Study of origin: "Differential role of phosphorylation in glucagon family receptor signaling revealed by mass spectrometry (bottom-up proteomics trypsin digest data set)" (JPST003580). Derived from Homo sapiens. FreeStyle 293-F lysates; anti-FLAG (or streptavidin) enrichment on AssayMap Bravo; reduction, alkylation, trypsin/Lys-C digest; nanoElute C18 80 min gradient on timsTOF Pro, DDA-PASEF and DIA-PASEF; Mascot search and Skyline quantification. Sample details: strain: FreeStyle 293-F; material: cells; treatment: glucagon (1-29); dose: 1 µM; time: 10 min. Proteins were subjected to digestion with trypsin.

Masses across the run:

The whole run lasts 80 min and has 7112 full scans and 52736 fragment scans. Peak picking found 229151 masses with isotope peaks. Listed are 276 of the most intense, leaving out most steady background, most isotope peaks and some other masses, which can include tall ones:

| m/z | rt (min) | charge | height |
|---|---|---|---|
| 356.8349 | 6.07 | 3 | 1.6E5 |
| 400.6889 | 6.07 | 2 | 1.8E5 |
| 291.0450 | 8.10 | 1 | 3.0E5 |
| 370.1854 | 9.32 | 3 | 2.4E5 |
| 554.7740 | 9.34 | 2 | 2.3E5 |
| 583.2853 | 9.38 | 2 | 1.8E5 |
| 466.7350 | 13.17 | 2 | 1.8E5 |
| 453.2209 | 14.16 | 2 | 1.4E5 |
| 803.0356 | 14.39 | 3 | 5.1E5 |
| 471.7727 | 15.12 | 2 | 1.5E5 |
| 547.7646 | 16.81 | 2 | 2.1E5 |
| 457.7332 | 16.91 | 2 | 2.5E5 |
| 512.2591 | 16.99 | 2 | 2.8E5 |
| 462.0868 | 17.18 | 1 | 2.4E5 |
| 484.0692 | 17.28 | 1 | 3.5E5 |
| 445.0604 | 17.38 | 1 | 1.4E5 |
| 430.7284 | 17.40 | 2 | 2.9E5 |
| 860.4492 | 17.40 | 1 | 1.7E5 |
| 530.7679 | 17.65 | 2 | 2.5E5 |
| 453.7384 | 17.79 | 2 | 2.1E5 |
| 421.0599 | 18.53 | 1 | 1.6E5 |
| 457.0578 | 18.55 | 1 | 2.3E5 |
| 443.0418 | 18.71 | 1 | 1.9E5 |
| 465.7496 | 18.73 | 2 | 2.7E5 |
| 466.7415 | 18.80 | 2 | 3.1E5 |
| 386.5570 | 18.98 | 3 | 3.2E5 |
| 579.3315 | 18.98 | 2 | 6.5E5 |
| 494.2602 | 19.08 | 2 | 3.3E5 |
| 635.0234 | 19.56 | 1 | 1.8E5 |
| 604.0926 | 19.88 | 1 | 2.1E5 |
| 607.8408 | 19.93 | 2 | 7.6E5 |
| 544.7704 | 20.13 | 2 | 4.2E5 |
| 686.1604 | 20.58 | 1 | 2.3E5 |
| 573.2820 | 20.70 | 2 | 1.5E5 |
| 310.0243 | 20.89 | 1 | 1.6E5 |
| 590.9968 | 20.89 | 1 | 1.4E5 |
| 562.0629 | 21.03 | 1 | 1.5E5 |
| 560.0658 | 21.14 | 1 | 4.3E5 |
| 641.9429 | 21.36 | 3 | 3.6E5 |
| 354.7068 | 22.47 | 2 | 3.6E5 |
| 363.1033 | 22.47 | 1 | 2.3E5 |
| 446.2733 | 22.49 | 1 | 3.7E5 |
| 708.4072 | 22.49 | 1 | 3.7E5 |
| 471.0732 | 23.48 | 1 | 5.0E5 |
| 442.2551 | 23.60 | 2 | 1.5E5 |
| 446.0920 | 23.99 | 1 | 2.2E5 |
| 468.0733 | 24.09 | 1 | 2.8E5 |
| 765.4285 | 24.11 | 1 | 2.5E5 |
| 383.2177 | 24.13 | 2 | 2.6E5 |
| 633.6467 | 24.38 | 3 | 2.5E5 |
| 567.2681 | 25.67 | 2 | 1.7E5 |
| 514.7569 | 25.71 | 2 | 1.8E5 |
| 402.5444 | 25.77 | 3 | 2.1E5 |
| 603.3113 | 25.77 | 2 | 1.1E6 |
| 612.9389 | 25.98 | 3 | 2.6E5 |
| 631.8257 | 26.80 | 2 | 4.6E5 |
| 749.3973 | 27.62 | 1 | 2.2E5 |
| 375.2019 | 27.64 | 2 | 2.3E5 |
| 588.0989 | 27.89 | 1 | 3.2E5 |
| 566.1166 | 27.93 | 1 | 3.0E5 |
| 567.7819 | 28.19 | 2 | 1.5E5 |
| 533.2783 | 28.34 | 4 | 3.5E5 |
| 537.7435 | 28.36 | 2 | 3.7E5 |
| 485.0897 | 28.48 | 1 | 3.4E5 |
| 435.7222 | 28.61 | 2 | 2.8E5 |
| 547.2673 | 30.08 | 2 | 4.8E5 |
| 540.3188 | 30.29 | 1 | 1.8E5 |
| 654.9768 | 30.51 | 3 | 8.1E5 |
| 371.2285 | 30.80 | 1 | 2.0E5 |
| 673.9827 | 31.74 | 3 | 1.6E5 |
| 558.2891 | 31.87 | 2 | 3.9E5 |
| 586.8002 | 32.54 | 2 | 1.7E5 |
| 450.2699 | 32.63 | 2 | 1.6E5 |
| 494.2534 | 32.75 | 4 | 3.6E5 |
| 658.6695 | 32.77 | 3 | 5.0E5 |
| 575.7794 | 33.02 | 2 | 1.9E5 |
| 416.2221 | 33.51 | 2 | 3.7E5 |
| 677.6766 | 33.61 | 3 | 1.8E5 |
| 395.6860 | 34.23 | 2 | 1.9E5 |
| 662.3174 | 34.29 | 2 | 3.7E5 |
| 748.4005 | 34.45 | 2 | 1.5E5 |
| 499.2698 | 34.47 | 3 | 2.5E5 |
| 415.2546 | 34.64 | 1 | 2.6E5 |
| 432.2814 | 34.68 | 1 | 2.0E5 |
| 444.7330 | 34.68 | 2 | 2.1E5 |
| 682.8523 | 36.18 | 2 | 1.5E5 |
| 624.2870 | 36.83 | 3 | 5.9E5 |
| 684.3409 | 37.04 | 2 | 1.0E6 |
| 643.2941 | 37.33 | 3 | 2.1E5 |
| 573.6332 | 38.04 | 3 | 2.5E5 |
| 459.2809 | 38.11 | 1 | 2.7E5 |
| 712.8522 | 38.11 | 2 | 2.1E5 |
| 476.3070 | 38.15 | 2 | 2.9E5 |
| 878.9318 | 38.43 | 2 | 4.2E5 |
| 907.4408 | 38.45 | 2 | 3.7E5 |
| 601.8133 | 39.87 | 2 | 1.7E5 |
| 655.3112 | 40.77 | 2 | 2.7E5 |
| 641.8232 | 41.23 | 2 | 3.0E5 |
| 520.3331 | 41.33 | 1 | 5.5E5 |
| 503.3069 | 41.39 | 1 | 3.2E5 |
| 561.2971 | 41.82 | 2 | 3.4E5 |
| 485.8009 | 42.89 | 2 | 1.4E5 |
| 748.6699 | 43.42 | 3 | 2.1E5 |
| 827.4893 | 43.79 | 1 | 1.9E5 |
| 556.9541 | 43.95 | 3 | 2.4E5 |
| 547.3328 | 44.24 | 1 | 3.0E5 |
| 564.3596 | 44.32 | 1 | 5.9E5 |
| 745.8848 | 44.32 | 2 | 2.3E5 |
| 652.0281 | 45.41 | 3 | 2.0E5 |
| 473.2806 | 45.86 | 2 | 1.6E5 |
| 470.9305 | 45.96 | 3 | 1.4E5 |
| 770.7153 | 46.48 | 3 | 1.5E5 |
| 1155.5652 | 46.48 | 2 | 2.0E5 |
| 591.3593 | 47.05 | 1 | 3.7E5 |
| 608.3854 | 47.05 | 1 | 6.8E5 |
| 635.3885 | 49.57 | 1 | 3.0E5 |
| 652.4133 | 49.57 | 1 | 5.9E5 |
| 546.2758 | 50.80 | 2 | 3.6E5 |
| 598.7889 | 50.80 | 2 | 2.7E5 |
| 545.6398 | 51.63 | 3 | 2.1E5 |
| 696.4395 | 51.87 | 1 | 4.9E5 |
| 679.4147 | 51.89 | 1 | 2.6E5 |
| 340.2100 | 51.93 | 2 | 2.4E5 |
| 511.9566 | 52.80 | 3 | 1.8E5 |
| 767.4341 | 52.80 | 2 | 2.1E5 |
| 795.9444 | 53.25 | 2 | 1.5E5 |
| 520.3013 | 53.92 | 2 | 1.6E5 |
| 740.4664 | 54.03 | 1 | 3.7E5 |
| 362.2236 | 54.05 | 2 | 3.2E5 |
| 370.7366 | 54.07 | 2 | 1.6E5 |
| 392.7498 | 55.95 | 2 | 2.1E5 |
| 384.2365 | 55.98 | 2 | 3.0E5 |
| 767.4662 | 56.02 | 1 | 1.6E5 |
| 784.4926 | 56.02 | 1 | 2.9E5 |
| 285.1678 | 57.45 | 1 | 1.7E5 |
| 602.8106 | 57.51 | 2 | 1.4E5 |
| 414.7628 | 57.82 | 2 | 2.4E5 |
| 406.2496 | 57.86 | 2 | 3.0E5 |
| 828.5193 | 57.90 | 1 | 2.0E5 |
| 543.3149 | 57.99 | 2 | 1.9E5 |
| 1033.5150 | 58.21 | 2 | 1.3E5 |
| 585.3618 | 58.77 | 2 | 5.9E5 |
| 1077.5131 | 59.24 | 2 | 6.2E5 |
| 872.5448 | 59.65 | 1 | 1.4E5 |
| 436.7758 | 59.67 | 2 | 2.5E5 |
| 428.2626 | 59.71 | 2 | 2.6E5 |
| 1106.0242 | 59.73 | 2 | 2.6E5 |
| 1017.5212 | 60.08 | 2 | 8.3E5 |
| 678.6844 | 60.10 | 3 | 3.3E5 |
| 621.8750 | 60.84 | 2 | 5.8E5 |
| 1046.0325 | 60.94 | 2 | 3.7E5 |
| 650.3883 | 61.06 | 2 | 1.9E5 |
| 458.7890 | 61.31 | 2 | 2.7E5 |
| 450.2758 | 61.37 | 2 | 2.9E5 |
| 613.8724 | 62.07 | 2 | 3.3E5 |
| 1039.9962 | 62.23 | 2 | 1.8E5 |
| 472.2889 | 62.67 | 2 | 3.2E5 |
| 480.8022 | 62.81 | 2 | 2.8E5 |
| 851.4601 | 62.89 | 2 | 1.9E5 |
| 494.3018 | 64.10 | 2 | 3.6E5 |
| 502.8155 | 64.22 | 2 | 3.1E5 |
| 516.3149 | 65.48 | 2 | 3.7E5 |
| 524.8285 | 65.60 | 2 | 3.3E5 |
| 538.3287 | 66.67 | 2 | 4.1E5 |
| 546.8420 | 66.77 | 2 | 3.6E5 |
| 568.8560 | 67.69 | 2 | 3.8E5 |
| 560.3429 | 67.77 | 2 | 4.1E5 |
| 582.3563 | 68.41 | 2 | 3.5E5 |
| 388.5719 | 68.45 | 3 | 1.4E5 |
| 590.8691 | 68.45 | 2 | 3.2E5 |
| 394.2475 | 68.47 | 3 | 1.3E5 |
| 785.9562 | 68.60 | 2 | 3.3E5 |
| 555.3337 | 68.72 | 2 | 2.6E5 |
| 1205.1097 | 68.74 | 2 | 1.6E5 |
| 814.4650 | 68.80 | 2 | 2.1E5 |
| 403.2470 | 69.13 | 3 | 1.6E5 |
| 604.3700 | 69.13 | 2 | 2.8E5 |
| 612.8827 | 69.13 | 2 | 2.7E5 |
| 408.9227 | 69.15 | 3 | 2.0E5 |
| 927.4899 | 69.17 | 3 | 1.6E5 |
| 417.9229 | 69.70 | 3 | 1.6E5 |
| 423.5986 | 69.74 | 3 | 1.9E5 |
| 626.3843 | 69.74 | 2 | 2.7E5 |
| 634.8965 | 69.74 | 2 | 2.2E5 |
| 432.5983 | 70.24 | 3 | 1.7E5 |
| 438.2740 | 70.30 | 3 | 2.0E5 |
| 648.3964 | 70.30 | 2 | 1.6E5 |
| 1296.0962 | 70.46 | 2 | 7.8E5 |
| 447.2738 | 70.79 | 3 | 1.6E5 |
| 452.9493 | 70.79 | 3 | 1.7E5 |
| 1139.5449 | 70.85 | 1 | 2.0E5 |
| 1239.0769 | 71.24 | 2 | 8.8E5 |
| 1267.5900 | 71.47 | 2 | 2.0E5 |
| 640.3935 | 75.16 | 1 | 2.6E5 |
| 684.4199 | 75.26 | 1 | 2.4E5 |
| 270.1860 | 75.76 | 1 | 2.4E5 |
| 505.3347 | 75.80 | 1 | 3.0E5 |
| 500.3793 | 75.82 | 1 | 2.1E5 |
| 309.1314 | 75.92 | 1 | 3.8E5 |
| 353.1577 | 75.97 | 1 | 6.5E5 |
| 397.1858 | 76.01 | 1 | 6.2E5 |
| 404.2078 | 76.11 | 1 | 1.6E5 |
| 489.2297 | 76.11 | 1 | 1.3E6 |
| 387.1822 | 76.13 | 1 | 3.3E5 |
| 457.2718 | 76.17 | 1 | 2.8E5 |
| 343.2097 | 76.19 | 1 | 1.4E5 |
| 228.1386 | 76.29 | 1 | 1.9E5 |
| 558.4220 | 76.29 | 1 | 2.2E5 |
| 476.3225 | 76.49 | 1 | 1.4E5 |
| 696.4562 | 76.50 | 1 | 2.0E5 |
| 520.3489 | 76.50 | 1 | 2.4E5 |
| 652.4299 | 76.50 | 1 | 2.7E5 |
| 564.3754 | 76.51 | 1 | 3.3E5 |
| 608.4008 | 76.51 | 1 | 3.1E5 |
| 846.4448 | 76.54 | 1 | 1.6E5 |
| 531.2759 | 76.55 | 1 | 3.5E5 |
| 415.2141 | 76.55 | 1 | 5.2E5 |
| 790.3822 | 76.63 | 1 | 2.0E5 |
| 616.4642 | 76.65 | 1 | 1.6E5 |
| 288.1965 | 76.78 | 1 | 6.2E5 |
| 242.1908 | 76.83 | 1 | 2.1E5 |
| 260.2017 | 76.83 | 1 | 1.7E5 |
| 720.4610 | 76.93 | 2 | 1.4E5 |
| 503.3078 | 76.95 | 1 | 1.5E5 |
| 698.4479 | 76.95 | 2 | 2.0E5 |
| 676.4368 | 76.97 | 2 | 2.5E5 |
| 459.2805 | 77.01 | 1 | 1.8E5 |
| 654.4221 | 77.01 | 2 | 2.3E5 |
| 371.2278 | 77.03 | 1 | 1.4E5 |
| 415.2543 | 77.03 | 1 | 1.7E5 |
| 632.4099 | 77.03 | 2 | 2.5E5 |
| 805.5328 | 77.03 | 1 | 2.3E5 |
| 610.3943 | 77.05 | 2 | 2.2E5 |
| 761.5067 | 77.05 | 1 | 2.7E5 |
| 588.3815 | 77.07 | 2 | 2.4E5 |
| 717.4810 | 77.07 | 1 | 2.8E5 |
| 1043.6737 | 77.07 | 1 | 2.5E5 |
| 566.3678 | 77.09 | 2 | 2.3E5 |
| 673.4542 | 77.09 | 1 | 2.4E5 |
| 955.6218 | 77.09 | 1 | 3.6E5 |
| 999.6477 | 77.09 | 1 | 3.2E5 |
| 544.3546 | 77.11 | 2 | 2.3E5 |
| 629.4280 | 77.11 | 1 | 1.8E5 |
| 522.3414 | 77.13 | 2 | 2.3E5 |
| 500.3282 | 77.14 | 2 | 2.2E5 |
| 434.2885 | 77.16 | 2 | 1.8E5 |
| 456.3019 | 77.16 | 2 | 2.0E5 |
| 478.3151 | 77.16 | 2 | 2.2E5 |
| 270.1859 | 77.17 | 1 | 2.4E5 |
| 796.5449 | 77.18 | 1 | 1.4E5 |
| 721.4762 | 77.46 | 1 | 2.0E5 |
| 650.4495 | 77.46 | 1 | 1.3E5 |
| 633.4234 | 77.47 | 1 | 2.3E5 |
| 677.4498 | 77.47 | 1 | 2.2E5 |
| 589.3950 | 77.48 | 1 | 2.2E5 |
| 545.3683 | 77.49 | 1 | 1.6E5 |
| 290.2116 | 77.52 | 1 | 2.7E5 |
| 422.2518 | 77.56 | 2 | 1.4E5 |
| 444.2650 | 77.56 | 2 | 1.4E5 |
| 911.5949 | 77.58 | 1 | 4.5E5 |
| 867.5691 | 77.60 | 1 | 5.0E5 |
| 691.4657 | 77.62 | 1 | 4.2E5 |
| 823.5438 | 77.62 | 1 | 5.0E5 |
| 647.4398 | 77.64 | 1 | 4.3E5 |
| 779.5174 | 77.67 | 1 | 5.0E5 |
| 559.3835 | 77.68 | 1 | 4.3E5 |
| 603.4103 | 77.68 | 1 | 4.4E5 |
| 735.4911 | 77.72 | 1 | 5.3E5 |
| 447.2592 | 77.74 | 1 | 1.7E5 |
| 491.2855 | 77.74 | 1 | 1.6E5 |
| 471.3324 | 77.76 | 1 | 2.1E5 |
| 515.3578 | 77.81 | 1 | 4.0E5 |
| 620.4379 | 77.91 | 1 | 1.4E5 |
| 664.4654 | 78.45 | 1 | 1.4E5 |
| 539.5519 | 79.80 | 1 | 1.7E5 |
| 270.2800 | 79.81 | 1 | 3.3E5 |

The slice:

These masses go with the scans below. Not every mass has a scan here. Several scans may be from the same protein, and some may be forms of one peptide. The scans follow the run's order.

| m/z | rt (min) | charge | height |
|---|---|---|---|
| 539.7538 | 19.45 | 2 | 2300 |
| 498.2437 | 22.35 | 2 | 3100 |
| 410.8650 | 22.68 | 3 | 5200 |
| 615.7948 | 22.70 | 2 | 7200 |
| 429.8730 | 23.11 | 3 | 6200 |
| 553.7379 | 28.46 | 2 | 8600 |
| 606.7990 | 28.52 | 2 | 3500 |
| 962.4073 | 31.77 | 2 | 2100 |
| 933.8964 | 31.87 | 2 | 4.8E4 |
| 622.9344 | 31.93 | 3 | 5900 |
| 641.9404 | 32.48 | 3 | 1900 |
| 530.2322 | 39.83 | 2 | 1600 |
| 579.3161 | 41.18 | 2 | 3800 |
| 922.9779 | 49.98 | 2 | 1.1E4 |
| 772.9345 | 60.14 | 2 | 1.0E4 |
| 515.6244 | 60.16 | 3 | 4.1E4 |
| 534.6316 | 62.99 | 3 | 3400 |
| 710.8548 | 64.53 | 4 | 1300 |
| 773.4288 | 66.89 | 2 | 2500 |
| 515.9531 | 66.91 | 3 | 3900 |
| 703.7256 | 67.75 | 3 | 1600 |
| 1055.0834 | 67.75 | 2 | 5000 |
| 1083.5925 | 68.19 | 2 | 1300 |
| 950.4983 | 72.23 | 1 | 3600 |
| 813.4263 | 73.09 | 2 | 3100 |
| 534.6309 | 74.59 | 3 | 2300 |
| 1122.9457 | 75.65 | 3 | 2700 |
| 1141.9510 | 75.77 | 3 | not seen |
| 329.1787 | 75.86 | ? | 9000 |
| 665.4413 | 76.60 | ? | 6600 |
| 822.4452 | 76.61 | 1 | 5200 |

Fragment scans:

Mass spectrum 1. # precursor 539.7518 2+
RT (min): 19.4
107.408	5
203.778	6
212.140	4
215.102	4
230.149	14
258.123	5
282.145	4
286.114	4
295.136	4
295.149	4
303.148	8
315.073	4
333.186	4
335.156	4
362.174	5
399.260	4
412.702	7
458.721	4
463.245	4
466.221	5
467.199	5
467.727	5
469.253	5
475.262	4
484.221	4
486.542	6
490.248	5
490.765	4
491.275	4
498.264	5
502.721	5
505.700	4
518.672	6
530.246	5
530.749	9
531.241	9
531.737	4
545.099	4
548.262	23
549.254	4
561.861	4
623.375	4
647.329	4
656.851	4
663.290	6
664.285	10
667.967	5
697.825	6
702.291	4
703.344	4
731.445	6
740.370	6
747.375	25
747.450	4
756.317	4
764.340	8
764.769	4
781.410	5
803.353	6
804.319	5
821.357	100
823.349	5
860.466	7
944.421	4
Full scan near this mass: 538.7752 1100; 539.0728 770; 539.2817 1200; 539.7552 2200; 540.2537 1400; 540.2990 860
Identified fragments:
a2 230.149
y2 335.156
y8-H2O++ 458.721
y8++ 467.727
prec-H2O++ 530.749
b5 531.241
y4 548.262
y5 663.290
y6 764.340
y7-H2O 803.353
y7-NH3 804.319
y7 821.357
Suggested sequence: [Carbamidomethyl]-SIGTDNVC[Carbamidomethyl]R [85%]

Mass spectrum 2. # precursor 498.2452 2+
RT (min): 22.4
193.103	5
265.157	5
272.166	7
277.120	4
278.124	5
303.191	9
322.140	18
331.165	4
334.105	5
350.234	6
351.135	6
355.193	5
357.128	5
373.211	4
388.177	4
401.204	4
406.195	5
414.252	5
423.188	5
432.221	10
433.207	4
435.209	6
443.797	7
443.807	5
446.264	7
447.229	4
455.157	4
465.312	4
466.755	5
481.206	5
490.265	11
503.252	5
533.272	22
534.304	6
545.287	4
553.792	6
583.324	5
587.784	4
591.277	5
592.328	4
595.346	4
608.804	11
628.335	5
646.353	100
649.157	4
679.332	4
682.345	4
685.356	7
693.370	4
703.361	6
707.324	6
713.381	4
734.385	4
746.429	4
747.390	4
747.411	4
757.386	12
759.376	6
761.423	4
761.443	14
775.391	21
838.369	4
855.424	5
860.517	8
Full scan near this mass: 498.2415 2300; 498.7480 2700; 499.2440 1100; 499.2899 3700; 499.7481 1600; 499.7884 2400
Identified fragments:
a2 322.140
y3 432.221
y4 533.272
y5-H2O 628.335
y5 646.353
y6-H2O 757.386
y6 775.391
Suggested sequence: [Carbamidomethyl]-YEITEQR [85%]

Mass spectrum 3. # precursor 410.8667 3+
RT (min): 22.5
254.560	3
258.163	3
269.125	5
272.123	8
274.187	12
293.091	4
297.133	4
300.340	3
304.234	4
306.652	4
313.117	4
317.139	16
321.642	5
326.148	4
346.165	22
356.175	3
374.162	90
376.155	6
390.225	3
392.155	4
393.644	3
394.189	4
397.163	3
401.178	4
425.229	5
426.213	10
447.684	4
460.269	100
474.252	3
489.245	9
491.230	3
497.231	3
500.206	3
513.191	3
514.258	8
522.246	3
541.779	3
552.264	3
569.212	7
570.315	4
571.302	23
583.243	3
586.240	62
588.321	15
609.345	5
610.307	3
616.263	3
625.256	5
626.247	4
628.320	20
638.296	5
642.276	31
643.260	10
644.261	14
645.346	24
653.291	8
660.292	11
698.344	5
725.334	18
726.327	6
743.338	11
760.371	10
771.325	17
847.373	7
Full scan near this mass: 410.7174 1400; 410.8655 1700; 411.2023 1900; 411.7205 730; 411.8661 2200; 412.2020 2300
Identified fragments:
y2 274.187
b2 317.139
a3 346.165
b3 374.162
y3 460.269
b5-NH3 569.212
y4-H2O 570.315
y4-NH3 571.302
b5 586.240
y4 588.321
b6-H2O 625.256
y5-NH3 628.320
b6 643.260
y5 645.346
y6 760.371
b7 771.325
Suggested sequence: RC[Carbamidomethyl]GPDGQWVR [99%]

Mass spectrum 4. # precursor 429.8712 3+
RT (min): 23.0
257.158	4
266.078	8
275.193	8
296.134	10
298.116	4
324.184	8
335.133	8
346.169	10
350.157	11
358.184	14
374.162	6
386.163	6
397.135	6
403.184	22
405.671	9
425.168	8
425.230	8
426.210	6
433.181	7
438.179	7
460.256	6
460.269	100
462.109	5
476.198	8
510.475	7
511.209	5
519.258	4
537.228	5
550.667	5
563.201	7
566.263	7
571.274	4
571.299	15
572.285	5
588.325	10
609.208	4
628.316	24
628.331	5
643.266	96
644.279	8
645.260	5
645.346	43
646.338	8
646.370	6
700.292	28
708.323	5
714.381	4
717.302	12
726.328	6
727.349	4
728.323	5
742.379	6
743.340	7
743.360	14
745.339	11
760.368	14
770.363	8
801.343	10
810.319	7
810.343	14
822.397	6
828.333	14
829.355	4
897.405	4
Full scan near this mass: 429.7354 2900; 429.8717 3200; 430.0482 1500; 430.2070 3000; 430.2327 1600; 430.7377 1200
Against scan 3, the neutral mass is about 57.01 Da heavier. Shared peaks include that scan's y3, y4, y5 and y6. Shifted by that mass: scan 3's b2 to 374.162, b5 to 643.266, b7 to 828.333.
Identified fragments:
y2-NH3 257.158
a2 346.169
b2 374.162
a3 403.184
b7-H2O++ 405.671
y3 460.269
b4-NH3 511.209
y4-NH3 571.299
y4 588.325
y5-NH3 628.316
b5 643.266
y5 645.346
b6 700.292
y6-NH3 743.340
y6 760.368
b7-H2O 810.343
b7 828.333
y8-NH3 897.405
Suggested sequence: [Carbamidomethyl]-RC[Carbamidomethyl]GPDGQWVR [75%]

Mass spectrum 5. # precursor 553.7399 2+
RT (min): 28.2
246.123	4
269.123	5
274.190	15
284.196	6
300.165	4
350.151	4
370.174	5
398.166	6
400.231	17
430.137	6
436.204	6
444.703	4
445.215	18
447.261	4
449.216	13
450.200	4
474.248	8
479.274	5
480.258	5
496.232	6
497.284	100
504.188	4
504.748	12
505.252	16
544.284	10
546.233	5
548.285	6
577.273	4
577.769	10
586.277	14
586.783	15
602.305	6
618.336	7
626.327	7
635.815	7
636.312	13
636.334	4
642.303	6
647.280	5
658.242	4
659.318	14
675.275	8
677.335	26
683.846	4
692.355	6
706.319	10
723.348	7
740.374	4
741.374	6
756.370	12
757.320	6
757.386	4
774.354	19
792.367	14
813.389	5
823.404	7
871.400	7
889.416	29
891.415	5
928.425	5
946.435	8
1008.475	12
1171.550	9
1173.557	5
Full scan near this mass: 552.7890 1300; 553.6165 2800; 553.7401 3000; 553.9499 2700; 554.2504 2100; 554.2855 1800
Identified fragments:
y2 274.190
internal PDGQ 398.166
b4 430.137
y7-H2O++ 436.204
y7++ 445.215
y3-H2O 474.248
y4-H2O 602.305
y5 677.335
y6-H2O 774.354
y6 792.367
y7-H2O 871.400
y7 889.416
y8-H2O 928.425
y8 946.435
Suggested sequence: C[Carbamidomethyl]GPDGQW[Dioxidation]VR [85%]

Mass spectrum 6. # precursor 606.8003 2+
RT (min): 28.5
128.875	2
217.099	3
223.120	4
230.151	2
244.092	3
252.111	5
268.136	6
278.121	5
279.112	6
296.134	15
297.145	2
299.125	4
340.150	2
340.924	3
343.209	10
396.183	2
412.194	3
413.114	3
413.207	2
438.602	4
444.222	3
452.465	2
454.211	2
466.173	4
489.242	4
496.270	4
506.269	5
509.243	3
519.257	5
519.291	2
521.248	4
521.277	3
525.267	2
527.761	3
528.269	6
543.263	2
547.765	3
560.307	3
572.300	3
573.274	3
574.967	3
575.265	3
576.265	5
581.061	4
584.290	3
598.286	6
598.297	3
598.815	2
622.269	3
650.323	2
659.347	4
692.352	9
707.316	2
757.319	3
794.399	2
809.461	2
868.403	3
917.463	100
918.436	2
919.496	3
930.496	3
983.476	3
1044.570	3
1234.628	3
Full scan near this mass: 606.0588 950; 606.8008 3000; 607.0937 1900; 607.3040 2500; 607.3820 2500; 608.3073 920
Identified fragments:
a2 268.136
b2-H2O 278.121
b2 296.134
y3 343.209
internal PQW 412.194
y4-NH3 489.242
y4 506.269
y8-NH3++ 519.257
b4 521.248
y8++ 527.761
prec-NH3++ 598.286
y5 692.352
b5 707.316
y7 917.463
Suggested sequence: [Carbamidomethyl]-THPQWYPAR [85%]

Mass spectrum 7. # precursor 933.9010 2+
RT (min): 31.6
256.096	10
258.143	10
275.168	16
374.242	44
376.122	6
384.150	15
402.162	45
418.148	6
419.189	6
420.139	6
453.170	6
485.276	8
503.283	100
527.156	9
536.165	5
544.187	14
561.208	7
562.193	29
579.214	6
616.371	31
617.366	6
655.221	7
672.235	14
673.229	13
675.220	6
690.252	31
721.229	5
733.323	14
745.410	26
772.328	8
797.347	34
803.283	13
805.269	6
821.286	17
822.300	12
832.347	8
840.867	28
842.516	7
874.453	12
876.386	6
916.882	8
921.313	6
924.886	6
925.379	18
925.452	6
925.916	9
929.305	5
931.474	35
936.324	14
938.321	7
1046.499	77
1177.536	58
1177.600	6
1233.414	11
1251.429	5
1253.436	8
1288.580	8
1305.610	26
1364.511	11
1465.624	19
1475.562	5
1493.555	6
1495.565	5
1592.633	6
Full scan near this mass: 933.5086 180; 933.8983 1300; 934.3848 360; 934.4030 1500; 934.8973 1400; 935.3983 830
Identified fragments:
b3-H2O 256.096
y2-NH3 258.143
y2 275.168
y3 374.242
b4-H2O 384.150
b4 402.162
internal C[Carbamidomethyl]QM 420.139
y4-H2O 485.276
y4 503.283
b5-H2O 544.187
b5 562.193
y5 616.371
b6-H2O 672.235
b6-NH3 673.229
b6 690.252
y12++ 733.323
y6 745.410
y13++ 797.347
b7-H2O 803.283
b7 821.286
y14-NH3++ 832.347
y14++ 840.867
y7 874.453
y15++ 876.386
prec-H2O++ 924.886
prec-NH3++ 925.379
y8 931.474
b8 936.324
y9 1046.499
y10 1177.536
b11-H2O 1233.414
b11 1251.429
y11-NH3 1288.580
y11 1305.610
b12 1364.511
y12 1465.624
b13-H2O 1475.562
b13 1493.555
b14 1592.633
Suggested sequence: DASQC[Carbamidomethyl]QMDGEEIEVQK [99%]

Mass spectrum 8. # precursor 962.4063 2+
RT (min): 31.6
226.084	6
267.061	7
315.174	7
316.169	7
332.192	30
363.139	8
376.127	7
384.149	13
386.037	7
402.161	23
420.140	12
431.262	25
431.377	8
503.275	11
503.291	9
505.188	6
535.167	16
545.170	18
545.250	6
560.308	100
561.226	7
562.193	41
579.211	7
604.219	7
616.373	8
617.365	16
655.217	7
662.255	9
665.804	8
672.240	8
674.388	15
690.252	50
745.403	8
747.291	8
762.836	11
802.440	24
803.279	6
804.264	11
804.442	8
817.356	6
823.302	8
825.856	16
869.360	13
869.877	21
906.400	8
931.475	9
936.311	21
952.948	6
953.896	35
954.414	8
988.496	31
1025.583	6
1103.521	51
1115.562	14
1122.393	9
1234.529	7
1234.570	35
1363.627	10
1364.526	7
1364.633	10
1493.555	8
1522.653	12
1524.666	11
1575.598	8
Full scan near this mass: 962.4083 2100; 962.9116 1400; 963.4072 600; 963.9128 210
Identified fragments: nothing assigned
Suggested sequence: unknown

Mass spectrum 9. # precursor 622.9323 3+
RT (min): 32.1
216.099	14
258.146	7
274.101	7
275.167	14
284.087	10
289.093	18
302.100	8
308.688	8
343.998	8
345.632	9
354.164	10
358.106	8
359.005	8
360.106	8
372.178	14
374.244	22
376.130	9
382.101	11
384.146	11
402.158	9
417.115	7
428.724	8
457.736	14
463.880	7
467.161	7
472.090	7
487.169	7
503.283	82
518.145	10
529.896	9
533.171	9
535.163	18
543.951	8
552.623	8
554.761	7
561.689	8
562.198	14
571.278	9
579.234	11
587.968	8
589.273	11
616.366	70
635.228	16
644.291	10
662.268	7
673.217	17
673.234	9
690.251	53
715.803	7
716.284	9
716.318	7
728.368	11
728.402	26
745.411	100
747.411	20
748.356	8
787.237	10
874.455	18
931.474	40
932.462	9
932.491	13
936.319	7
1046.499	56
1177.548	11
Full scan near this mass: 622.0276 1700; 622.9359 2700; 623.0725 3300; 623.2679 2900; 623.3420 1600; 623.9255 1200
Same neutral mass as scan 7, in a different charge state. Shared peaks include scan 7's y3, y4, y5, y6, y7, y8, y9 and y10.
Identified fragments:
internal SQ 216.099
y2-NH3 258.146
b3 274.101
y2 275.167
internal DGE-H2O 284.087
internal DGE 302.100
y5++ 308.688
internal EEI-H2O 354.164
internal EEI 372.178
y3 374.244
internal SQC[Carbamidomethyl] 376.130
b4-H2O 384.146
b4 402.158
y7-H2O++ 428.724
y4 503.283
internal C[Carbamidomethyl]QMD 535.163
b5 562.198
y10++ 589.273
y5 616.366
y11-H2O++ 644.291
b6-NH3 673.217
b6 690.251
y6-NH3 728.368
y6 745.411
y7 874.455
y8 931.474
b8 936.319
y9 1046.499
y10 1177.548
Suggested sequence: DASQC[Carbamidomethyl]QMDGEEIEVQK [99%]

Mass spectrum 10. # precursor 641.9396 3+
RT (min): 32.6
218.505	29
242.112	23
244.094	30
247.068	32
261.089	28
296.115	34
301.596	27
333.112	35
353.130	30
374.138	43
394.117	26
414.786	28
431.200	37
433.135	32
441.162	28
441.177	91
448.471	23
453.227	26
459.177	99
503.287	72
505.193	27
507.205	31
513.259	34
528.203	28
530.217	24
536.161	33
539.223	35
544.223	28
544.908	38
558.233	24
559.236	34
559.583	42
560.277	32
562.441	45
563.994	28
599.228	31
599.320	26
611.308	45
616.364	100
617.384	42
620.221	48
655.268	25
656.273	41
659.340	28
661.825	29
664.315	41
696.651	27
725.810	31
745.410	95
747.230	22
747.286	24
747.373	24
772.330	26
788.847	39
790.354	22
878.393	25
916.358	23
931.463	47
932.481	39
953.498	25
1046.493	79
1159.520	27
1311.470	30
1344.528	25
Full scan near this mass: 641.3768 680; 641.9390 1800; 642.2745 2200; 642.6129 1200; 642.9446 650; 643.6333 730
Against scan 7, the neutral mass is about 57.01 Da heavier. Shared peaks include scan 7's y4, y5, y6, y8 and y9. Shifted by that mass: that scan's b4 to 459.177.
Identified fragments:
b2 244.094
internal MDGE 433.135
b4-H2O 441.177
b4 459.177
y4 503.287
y5 616.364
y6 745.410
b6 747.286
y13-NH3++ 788.847
y8 931.463
y9 1046.493
y10-H2O 1159.520
Suggested sequence: [Carbamidomethyl]-DASQC[Carbamidomethyl]QMDGEEIEVQK [70%]

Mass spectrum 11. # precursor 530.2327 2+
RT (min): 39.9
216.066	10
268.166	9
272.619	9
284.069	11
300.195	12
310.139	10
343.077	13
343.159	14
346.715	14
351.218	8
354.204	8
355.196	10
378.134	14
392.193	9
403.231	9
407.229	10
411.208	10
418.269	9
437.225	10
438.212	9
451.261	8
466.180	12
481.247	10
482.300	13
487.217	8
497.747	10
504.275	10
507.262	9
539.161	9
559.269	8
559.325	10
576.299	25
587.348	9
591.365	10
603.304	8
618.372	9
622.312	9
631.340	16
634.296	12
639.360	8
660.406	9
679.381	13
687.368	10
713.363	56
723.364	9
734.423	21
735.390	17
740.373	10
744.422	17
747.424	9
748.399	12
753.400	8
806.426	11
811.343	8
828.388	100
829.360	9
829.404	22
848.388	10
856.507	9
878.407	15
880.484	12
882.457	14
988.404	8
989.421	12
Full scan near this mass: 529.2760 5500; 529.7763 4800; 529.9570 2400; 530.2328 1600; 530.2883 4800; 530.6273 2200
Identified fragments:
y3 451.261
y5 713.363
y6 828.388
y7 988.404
Suggested sequence: AC[Carbamidomethyl]DFDYLR [95%]

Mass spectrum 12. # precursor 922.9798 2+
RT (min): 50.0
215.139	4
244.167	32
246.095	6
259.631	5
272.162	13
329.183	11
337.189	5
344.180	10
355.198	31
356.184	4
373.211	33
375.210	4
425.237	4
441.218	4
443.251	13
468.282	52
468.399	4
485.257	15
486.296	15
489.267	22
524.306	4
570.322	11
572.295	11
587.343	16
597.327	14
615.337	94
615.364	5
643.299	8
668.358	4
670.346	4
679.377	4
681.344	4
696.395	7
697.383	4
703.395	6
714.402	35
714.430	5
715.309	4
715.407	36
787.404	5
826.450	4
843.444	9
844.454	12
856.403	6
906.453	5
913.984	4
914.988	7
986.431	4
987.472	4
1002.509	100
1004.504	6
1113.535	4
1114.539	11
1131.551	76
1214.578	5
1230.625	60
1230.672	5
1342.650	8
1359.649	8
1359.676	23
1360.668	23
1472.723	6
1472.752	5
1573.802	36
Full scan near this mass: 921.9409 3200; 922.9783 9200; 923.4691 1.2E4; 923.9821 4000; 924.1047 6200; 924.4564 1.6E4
Identified fragments:
internal IT 215.139
a2 244.167
b2 272.162
internal TLE 344.180
b3-H2O 355.198
b3 373.211
internal TLEV 443.251
b4-H2O 468.282
b4 486.296
y4 489.267
a5 587.343
b5-H2O 597.327
b5 615.337
internal PSDTIE 643.299
b6-H2O 696.395
y6 703.395
b6 714.402
y14++ 787.404
b7 843.444
prec-H2O++ 913.984
y9 1002.509
y10-H2O 1113.535
y10-NH3 1114.539
y10 1131.551
y11 1230.625
y12-NH3 1342.650
y12 1359.676
y13 1472.752
y14 1573.802
Suggested sequence: [Carbamidomethyl]-TITLEVEPSDTIENVK [25%]

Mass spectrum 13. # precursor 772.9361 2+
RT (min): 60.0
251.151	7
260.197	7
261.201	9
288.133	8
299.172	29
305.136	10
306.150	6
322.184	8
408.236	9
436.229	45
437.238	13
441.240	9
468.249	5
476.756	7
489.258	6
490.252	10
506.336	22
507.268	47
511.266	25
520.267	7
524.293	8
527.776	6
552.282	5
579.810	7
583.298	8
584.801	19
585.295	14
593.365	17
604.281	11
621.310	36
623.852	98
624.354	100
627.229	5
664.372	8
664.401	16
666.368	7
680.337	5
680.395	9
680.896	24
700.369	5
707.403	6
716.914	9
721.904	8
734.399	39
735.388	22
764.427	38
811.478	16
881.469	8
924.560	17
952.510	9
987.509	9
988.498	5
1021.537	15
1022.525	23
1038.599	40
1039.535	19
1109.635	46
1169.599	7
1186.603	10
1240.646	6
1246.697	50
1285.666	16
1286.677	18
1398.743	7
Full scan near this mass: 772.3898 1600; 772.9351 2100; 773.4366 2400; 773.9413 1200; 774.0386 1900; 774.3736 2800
Identified fragments:
internal IH 251.151
y2 260.197
b3 299.172
a4 408.236
b4 436.229
b8++ 441.240
b9-NH3++ 468.249
b9++ 476.756
b5-H2O 489.258
y4 506.336
b5 507.268
b10-H2O++ 511.266
b10++ 520.267
b11-H2O++ 584.801
b11-NH3++ 585.295
y5 593.365
b6-NH3 604.281
b6 621.310
y11++ 623.852
y11++ 13C 624.354
y6 664.401
y12++ 680.395
y13-NH3++ 707.403
b7 734.399
prec-NH3++ 764.427
y7 811.478
b8 881.469
y8 924.560
b9 952.510
b10-H2O 1021.537
b10-NH3 1022.525
y9 1038.599
b10 1039.535
y10 1109.635
b11 1186.603
y11 1246.697
b12 1285.666
b12 13C 1286.677
b13 1398.743
Suggested sequence: NAIHANLFASFVLK [99%]

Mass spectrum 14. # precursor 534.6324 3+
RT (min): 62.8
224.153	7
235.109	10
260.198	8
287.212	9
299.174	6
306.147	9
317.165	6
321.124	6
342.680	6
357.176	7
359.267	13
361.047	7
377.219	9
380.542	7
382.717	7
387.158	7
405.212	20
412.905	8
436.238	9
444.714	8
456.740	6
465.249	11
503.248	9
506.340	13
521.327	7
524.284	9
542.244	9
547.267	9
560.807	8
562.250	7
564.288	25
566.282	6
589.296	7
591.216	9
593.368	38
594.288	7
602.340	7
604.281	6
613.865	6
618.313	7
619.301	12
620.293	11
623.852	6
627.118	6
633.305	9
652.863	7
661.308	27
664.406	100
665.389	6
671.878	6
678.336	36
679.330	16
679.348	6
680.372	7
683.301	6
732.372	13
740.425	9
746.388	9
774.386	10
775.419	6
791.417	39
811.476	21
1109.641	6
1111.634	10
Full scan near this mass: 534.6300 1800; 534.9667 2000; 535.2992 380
Identified fragments:
internal SF 235.109
y2 260.198
internal ANL 299.174
internal FAS 306.147
y3 359.267
internal ASFV 405.212
y4 506.340
b5-NH3 547.267
b5 564.288
y5 593.368
y11++ 623.852
b6-NH3 661.308
y6 664.406
y12-NH3++ 671.878
b6 678.336
b7-NH3 774.386
b7 791.417
y7 811.476
y10 1109.641
Suggested sequence: [Carbamidomethyl]-NAIHANLFASFVLK [45%]; alternatively NAIH[Carbamidomethyl]ANLFASFVLK [10%]

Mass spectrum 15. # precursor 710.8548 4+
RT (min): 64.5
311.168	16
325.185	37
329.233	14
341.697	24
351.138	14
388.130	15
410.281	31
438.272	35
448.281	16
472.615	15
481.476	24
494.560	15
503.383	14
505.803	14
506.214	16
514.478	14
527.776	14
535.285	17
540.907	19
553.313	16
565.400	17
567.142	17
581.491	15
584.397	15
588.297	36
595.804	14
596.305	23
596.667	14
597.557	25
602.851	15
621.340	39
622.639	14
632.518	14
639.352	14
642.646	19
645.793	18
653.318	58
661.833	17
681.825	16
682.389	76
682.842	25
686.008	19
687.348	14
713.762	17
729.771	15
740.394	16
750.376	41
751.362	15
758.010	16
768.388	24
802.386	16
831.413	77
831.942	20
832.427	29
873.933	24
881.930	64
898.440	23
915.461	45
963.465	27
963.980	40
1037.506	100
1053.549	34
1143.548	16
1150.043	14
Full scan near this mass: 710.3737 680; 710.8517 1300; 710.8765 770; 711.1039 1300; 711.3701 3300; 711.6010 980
Identified fragments:
b3 325.185
y6++ 341.697
b4 438.272
y4 448.281
b5-NH3 535.285
y15+++ 588.297
y10++ 595.804
b6-H2O 621.340
b6 639.352
y16+++ 642.646
y11++ 653.318
y6 682.389
a7 740.394
b7-H2O 750.376
b7-NH3 751.362
b7 768.388
y14++ 831.413
y15++ 881.930
b8-NH3 898.440
b8 915.461
y16++ 963.465
y9 1053.549
Suggested sequence: [Carbamidomethyl]-GPLINSEFYTGWLDHWGQPHSTIK [70%]

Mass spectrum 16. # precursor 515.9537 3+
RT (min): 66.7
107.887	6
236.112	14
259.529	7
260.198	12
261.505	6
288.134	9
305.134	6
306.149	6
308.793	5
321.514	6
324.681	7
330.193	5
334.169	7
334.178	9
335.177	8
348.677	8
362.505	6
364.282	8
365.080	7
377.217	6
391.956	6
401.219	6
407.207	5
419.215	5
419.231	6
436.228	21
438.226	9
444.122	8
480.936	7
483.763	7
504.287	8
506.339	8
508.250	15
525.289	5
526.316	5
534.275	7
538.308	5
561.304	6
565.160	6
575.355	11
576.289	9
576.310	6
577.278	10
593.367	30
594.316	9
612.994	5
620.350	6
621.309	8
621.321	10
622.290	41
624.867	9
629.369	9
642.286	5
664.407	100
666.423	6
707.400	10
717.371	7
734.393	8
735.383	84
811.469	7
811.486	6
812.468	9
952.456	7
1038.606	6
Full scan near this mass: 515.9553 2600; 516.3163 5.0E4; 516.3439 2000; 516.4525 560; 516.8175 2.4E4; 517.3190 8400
Relative to scan 13, this peptide measures about 0.98 Da heavier. The peaks in common include that scan's y2, y4, y5, y6, y7 and y9. Moved by the same mass: scan 13's b5 to 508.250, b6 to 622.290, b7 to 735.383.
Identified fragments:
y2 260.198
internal SFV 334.178
internal LFAS 419.231
y4 506.339
b5 508.250
y5-H2O 575.355
y5 593.367
b6 622.290
y6 664.407
y13-NH3++ 707.400
b7-H2O 717.371
b7 735.383
y7 811.469
y9 1038.606
Suggested sequence: N[Deamidated]AIHANLFASFVLK [75%]; alternatively NAIHAN[Deamidated]LFASFVLK [15%]

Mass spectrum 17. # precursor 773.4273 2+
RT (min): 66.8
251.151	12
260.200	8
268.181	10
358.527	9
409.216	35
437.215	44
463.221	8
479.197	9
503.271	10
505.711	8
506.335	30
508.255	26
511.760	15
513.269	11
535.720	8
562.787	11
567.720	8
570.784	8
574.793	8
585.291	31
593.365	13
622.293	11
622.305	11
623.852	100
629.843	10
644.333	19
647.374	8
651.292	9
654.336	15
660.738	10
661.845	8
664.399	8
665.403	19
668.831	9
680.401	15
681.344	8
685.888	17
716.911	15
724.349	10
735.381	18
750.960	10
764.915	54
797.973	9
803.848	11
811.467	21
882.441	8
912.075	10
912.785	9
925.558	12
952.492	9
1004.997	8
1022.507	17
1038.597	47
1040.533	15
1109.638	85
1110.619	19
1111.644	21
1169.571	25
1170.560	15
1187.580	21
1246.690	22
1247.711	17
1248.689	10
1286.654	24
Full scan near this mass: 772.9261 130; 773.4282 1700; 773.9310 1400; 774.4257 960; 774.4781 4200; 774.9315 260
Compared with scan 13, the neutral mass is about 0.98 Da heavier. Shared peaks include scan 13's y5, y6, y7, y9, y10, y11, y11++ and y12++. Shifted by that mass: that scan's b4 to 437.215, b5 to 508.255, b6 to 622.293, b7 to 735.381, b8 to 882.441.
Identified fragments:
internal IH 251.151
y2 260.200
b4 437.215
y4 506.335
b5 508.255
b10-H2O++ 511.760
b11-H2O++ 585.291
y5 593.365
b6 622.293
y11++ 623.852
y6-NH3 647.374
y6 664.399
y12++ 680.401
b7 735.381
prec-NH3++ 764.915
y7 811.467
b8 882.441
b10-H2O 1022.507
y9 1038.597
b10 1040.533
y10 1109.638
b11-H2O 1169.571
b11-NH3 1170.560
b11 1187.580
y11 1246.690
b12 1286.654
Suggested sequence: N[Deamidated]AIHANLFASFVLK [98%]

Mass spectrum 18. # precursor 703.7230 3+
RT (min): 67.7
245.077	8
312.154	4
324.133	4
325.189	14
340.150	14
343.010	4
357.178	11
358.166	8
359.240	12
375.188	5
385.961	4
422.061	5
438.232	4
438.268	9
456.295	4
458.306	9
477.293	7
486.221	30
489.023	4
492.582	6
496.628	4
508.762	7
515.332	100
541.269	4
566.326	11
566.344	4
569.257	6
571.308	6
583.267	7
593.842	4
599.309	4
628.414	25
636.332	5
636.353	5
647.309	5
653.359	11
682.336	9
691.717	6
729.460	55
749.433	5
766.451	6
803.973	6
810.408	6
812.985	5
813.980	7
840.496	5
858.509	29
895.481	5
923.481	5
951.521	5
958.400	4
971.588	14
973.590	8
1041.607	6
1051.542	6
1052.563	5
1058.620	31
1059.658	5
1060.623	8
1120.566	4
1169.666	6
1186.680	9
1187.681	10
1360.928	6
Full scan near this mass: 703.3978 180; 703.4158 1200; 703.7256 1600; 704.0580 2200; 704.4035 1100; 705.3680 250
Identified fragments:
b2 245.077
internal QPV 325.189
b3-H2O 340.150
internal DLQ 357.178
b3 358.166
y3 359.240
internal LQPV 438.268
y4 458.306
y9-H2O++ 477.293
b4 486.221
y5 515.332
internal PVQIQ 566.326
b5 583.267
y11++ 593.842
y6 628.414
internal PVQIQS 653.359
b6 682.336
y7 729.460
y15-NH3++ 803.973
b7 810.408
y8-H2O 840.496
y8 858.509
b8 923.481
y9 971.588
y10-NH3 1041.607
b9 1051.542
y10 1058.620
b10-H2O 1120.566
y11-NH3 1169.666
y11 1186.680
y11 13C 1187.681
Suggested sequence: EDLQPVQIQSLETLGVLAR [99%]

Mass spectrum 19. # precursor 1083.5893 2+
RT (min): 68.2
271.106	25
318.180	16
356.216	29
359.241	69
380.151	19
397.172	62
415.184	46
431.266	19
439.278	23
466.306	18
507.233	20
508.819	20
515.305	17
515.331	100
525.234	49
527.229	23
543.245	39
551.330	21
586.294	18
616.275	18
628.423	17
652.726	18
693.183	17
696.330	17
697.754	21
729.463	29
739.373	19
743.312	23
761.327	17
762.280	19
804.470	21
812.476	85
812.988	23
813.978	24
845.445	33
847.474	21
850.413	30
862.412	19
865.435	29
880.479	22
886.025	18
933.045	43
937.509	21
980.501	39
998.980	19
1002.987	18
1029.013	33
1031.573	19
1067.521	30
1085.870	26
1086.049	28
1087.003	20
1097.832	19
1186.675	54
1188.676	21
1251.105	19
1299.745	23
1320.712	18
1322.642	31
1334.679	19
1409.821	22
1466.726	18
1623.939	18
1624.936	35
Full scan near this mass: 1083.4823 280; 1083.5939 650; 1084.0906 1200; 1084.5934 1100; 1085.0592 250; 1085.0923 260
Relative to scan 18, this peptide measures about 57.02 Da heavier. The peaks in common include scan 18's y3, y5, y6, y7 and y11. Moved by the same mass: that scan's b3 to 415.184, b4 to 543.245, b8 to 980.501.
Identified fragments:
y3 359.241
b3-H2O 397.172
b3 415.184
y5 515.331
b4-H2O 525.234
b4 543.245
y6 628.423
y7 729.463
b6 739.373
y15++ 812.476
y17++ 933.045
b8 980.501
y11 1186.675
y12 1299.745
y13-H2O 1409.821
y15 1623.939
Suggested sequence: [Carbamidomethyl]-EDLQPVQIQSLETLGVLAR [70%]

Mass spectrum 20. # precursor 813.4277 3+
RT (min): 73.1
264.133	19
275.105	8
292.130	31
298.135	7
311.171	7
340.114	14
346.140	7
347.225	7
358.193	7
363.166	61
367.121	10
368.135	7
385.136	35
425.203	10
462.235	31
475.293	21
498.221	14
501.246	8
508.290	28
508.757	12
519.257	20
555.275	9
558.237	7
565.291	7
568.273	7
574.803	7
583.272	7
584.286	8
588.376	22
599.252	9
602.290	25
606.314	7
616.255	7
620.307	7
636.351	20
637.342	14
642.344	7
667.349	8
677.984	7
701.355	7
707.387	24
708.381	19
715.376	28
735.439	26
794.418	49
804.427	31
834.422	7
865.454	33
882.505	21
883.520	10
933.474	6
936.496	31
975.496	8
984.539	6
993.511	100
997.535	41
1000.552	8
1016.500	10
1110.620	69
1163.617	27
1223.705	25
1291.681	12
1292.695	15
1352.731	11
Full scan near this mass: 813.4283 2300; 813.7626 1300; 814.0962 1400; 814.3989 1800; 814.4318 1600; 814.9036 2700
Identified fragments:
a2 264.133
b2 292.130
b3 363.166
b4 462.235
b5-H2O 501.246
y4 508.290
b5 519.257
b6-H2O 602.290
b6 620.307
y5 636.351
y13-H2O++ 637.342
y6 707.387
b7-H2O 715.376
y7 794.418
b8 804.427
y8 865.454
b9 933.474
y9 936.496
y10-H2O 975.496
y10 993.511
b10-H2O 1016.500
y12 1163.617
y13 1291.681
y13 13C 1292.695
Suggested sequence: [Carbamidomethyl]-SFAVGTLAETIQGLGAASAQFVSR [75%]

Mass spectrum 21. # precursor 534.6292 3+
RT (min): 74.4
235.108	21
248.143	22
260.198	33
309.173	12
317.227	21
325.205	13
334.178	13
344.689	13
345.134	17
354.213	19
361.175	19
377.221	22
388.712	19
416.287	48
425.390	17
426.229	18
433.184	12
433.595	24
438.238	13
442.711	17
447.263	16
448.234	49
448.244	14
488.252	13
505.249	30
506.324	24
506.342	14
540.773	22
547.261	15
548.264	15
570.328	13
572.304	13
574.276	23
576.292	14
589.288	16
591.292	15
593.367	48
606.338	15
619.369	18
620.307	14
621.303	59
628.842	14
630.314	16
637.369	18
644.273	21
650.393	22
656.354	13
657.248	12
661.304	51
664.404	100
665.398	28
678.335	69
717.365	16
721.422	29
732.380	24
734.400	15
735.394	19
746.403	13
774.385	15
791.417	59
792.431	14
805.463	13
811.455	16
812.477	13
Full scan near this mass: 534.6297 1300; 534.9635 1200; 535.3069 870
Identified fragments:
y2 260.198
internal SFV 334.178
internal SFVL 447.263
y4 506.342
b5-NH3 547.261
y5 593.367
b6-NH3 661.304
y6 664.404
b6 678.335
b7-NH3 774.385
b7 791.417
Suggested sequence: [Carbamidomethyl]-NAIHANLFASFVLK [20%]; alternatively NAIH[Carbamidomethyl]ANLFASFVLK [15%]

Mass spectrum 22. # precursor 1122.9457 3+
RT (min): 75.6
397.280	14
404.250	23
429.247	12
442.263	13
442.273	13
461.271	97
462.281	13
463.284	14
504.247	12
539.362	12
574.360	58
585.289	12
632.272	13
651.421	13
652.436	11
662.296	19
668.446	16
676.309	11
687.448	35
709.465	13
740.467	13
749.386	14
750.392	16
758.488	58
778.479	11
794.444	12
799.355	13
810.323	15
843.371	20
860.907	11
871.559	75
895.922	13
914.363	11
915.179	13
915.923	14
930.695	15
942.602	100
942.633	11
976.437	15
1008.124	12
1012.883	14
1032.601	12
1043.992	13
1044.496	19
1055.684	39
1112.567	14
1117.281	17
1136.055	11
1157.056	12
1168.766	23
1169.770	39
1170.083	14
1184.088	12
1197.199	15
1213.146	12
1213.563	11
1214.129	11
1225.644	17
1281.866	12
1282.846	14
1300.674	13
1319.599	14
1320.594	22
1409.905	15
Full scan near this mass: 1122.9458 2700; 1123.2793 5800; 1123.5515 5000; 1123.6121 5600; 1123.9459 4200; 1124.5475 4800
Identified fragments:
y4 404.250
y5 461.271
y10-NH3++ 463.284
y6 574.360
y14-NH3++ 668.446
y7 687.448
y8-H2O 740.467
y8 758.488
b7 843.371
y9 871.559
y10 942.602
y11 1055.684
prec-NH3+++ 1117.281
y12 1168.766
y24++ 1197.199
y13 1281.866
b11-H2O 1319.599
y15 1409.905
Suggested sequence: MYSSFQVMYTVGYSLSLGALLLALAILGGLSK [90%]

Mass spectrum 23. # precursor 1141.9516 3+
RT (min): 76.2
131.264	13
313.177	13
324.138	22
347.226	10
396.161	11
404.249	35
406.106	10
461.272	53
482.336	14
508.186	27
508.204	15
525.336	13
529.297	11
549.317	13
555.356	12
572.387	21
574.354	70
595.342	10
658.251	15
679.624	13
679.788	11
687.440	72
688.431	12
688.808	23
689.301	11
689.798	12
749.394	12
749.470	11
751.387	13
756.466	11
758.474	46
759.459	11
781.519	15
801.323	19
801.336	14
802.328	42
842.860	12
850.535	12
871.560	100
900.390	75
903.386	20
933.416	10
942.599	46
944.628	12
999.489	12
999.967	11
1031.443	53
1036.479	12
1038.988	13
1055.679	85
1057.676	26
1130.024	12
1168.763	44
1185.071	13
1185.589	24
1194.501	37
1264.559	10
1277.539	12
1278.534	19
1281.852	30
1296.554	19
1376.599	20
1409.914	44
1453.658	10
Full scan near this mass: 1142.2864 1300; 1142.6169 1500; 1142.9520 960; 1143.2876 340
Identified fragments:
a2 324.138
y3 347.226
internal MYT 396.161
y4 404.249
y5 461.272
b4-H2O 508.186
y6 574.354
y7 687.440
y8 758.474
b6 801.323
y9 871.560
b7 900.390
y10 942.599
b8 1031.443
y11 1055.679
y12 1168.763
b9 1194.501
b10-H2O 1277.539
y13 1281.852
b11-H2O 1376.599
y15 1409.914
Suggested sequence: [Carbamidomethyl]-MYSSFQVMYTVGYSLSLGALLLALAILGGLSK [50%]; alternatively M[Carbamidomethyl]YSSFQVMYTVGYSLSLGALLLALAILGGLSK [10%]

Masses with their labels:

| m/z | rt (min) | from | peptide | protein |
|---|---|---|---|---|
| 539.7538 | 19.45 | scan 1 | [Carbamidomethyl]-SIGTDNVC[Carbamidomethyl]R | IPO11 |
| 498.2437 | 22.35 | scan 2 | [Carbamidomethyl]-YEITEQR | RPL6 |
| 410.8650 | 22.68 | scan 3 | RC[Carbamidomethyl]GPDGQWVR | GCGR |
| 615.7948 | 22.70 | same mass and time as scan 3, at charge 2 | RC[Carbamidomethyl]GPDGQWVR | GCGR |
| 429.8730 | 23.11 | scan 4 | [Carbamidomethyl]-RC[Carbamidomethyl]GPDGQWVR (uncertain) | GCGR, if the peptide is right |
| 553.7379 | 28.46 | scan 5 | C[Carbamidomethyl]GPDGQW[Dioxidation]VR | GCGR |
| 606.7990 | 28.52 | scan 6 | [Carbamidomethyl]-THPQWYPAR | TECR |
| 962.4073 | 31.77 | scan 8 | unknown | - |
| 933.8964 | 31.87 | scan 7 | DASQC[Carbamidomethyl]QMDGEEIEVQK | GCGR |
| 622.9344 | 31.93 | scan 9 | DASQC[Carbamidomethyl]QMDGEEIEVQK | GCGR |
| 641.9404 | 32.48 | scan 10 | [Carbamidomethyl]-DASQC[Carbamidomethyl]QMDGEEIEVQK (uncertain) | GCGR, if the peptide is right |
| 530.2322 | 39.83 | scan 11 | AC[Carbamidomethyl]DFDYLR | GLB1 |
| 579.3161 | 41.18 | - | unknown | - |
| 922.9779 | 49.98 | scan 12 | [Carbamidomethyl]-TITLEVEPSDTIENVK (only a guess) | RPS27A (or a close relative), if the peptide is right |
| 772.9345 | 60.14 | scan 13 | NAIHANLFASFVLK | GCGR |
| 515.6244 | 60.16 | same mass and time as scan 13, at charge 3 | NAIHANLFASFVLK | GCGR |
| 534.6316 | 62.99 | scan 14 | [Carbamidomethyl]-NAIHANLFASFVLK (only a guess) | GCGR, if the peptide is right |
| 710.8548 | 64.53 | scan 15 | [Carbamidomethyl]-GPLINSEFYTGWLDHWGQPHSTIK (uncertain) | GLB1, if the peptide is right |
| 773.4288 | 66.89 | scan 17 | N[Deamidated]AIHANLFASFVLK | GCGR |
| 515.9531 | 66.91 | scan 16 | N[Deamidated]AIHANLFASFVLK (site uncertain) | GCGR |
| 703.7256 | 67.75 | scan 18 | EDLQPVQIQSLETLGVLAR | IPO4 |
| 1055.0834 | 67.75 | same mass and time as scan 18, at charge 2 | EDLQPVQIQSLETLGVLAR | IPO4 |
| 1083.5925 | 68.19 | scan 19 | [Carbamidomethyl]-EDLQPVQIQSLETLGVLAR (uncertain) | IPO4, if the peptide is right |
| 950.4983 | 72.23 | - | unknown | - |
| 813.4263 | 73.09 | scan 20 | [Carbamidomethyl]-SFAVGTLAETIQGLGAASAQFVSR (uncertain) | IPO4, if the peptide is right |
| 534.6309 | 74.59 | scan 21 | [Carbamidomethyl]-NAIHANLFASFVLK (only a guess) | GCGR, if the peptide is right |
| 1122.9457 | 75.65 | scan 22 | MYSSFQVMYTVGYSLSLGALLLALAILGGLSK | GCGR |
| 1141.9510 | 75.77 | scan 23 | [Carbamidomethyl]-MYSSFQVMYTVGYSLSLGALLLALAILGGLSK (only a guess) | GCGR, if the peptide is right |
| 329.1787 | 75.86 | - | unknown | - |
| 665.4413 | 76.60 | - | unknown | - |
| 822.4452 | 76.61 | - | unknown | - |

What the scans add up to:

- Scans 3, 5, 7, 9, 13, 16, 17 and 22: 5 peptides of Glucagon receptor (GCGR, P47871). These scans cover residues 99-108, 117-132, 137-168 and 174-187 of its 477 residues. Scans 4, 10, 14, 21 and 23 may belong here too.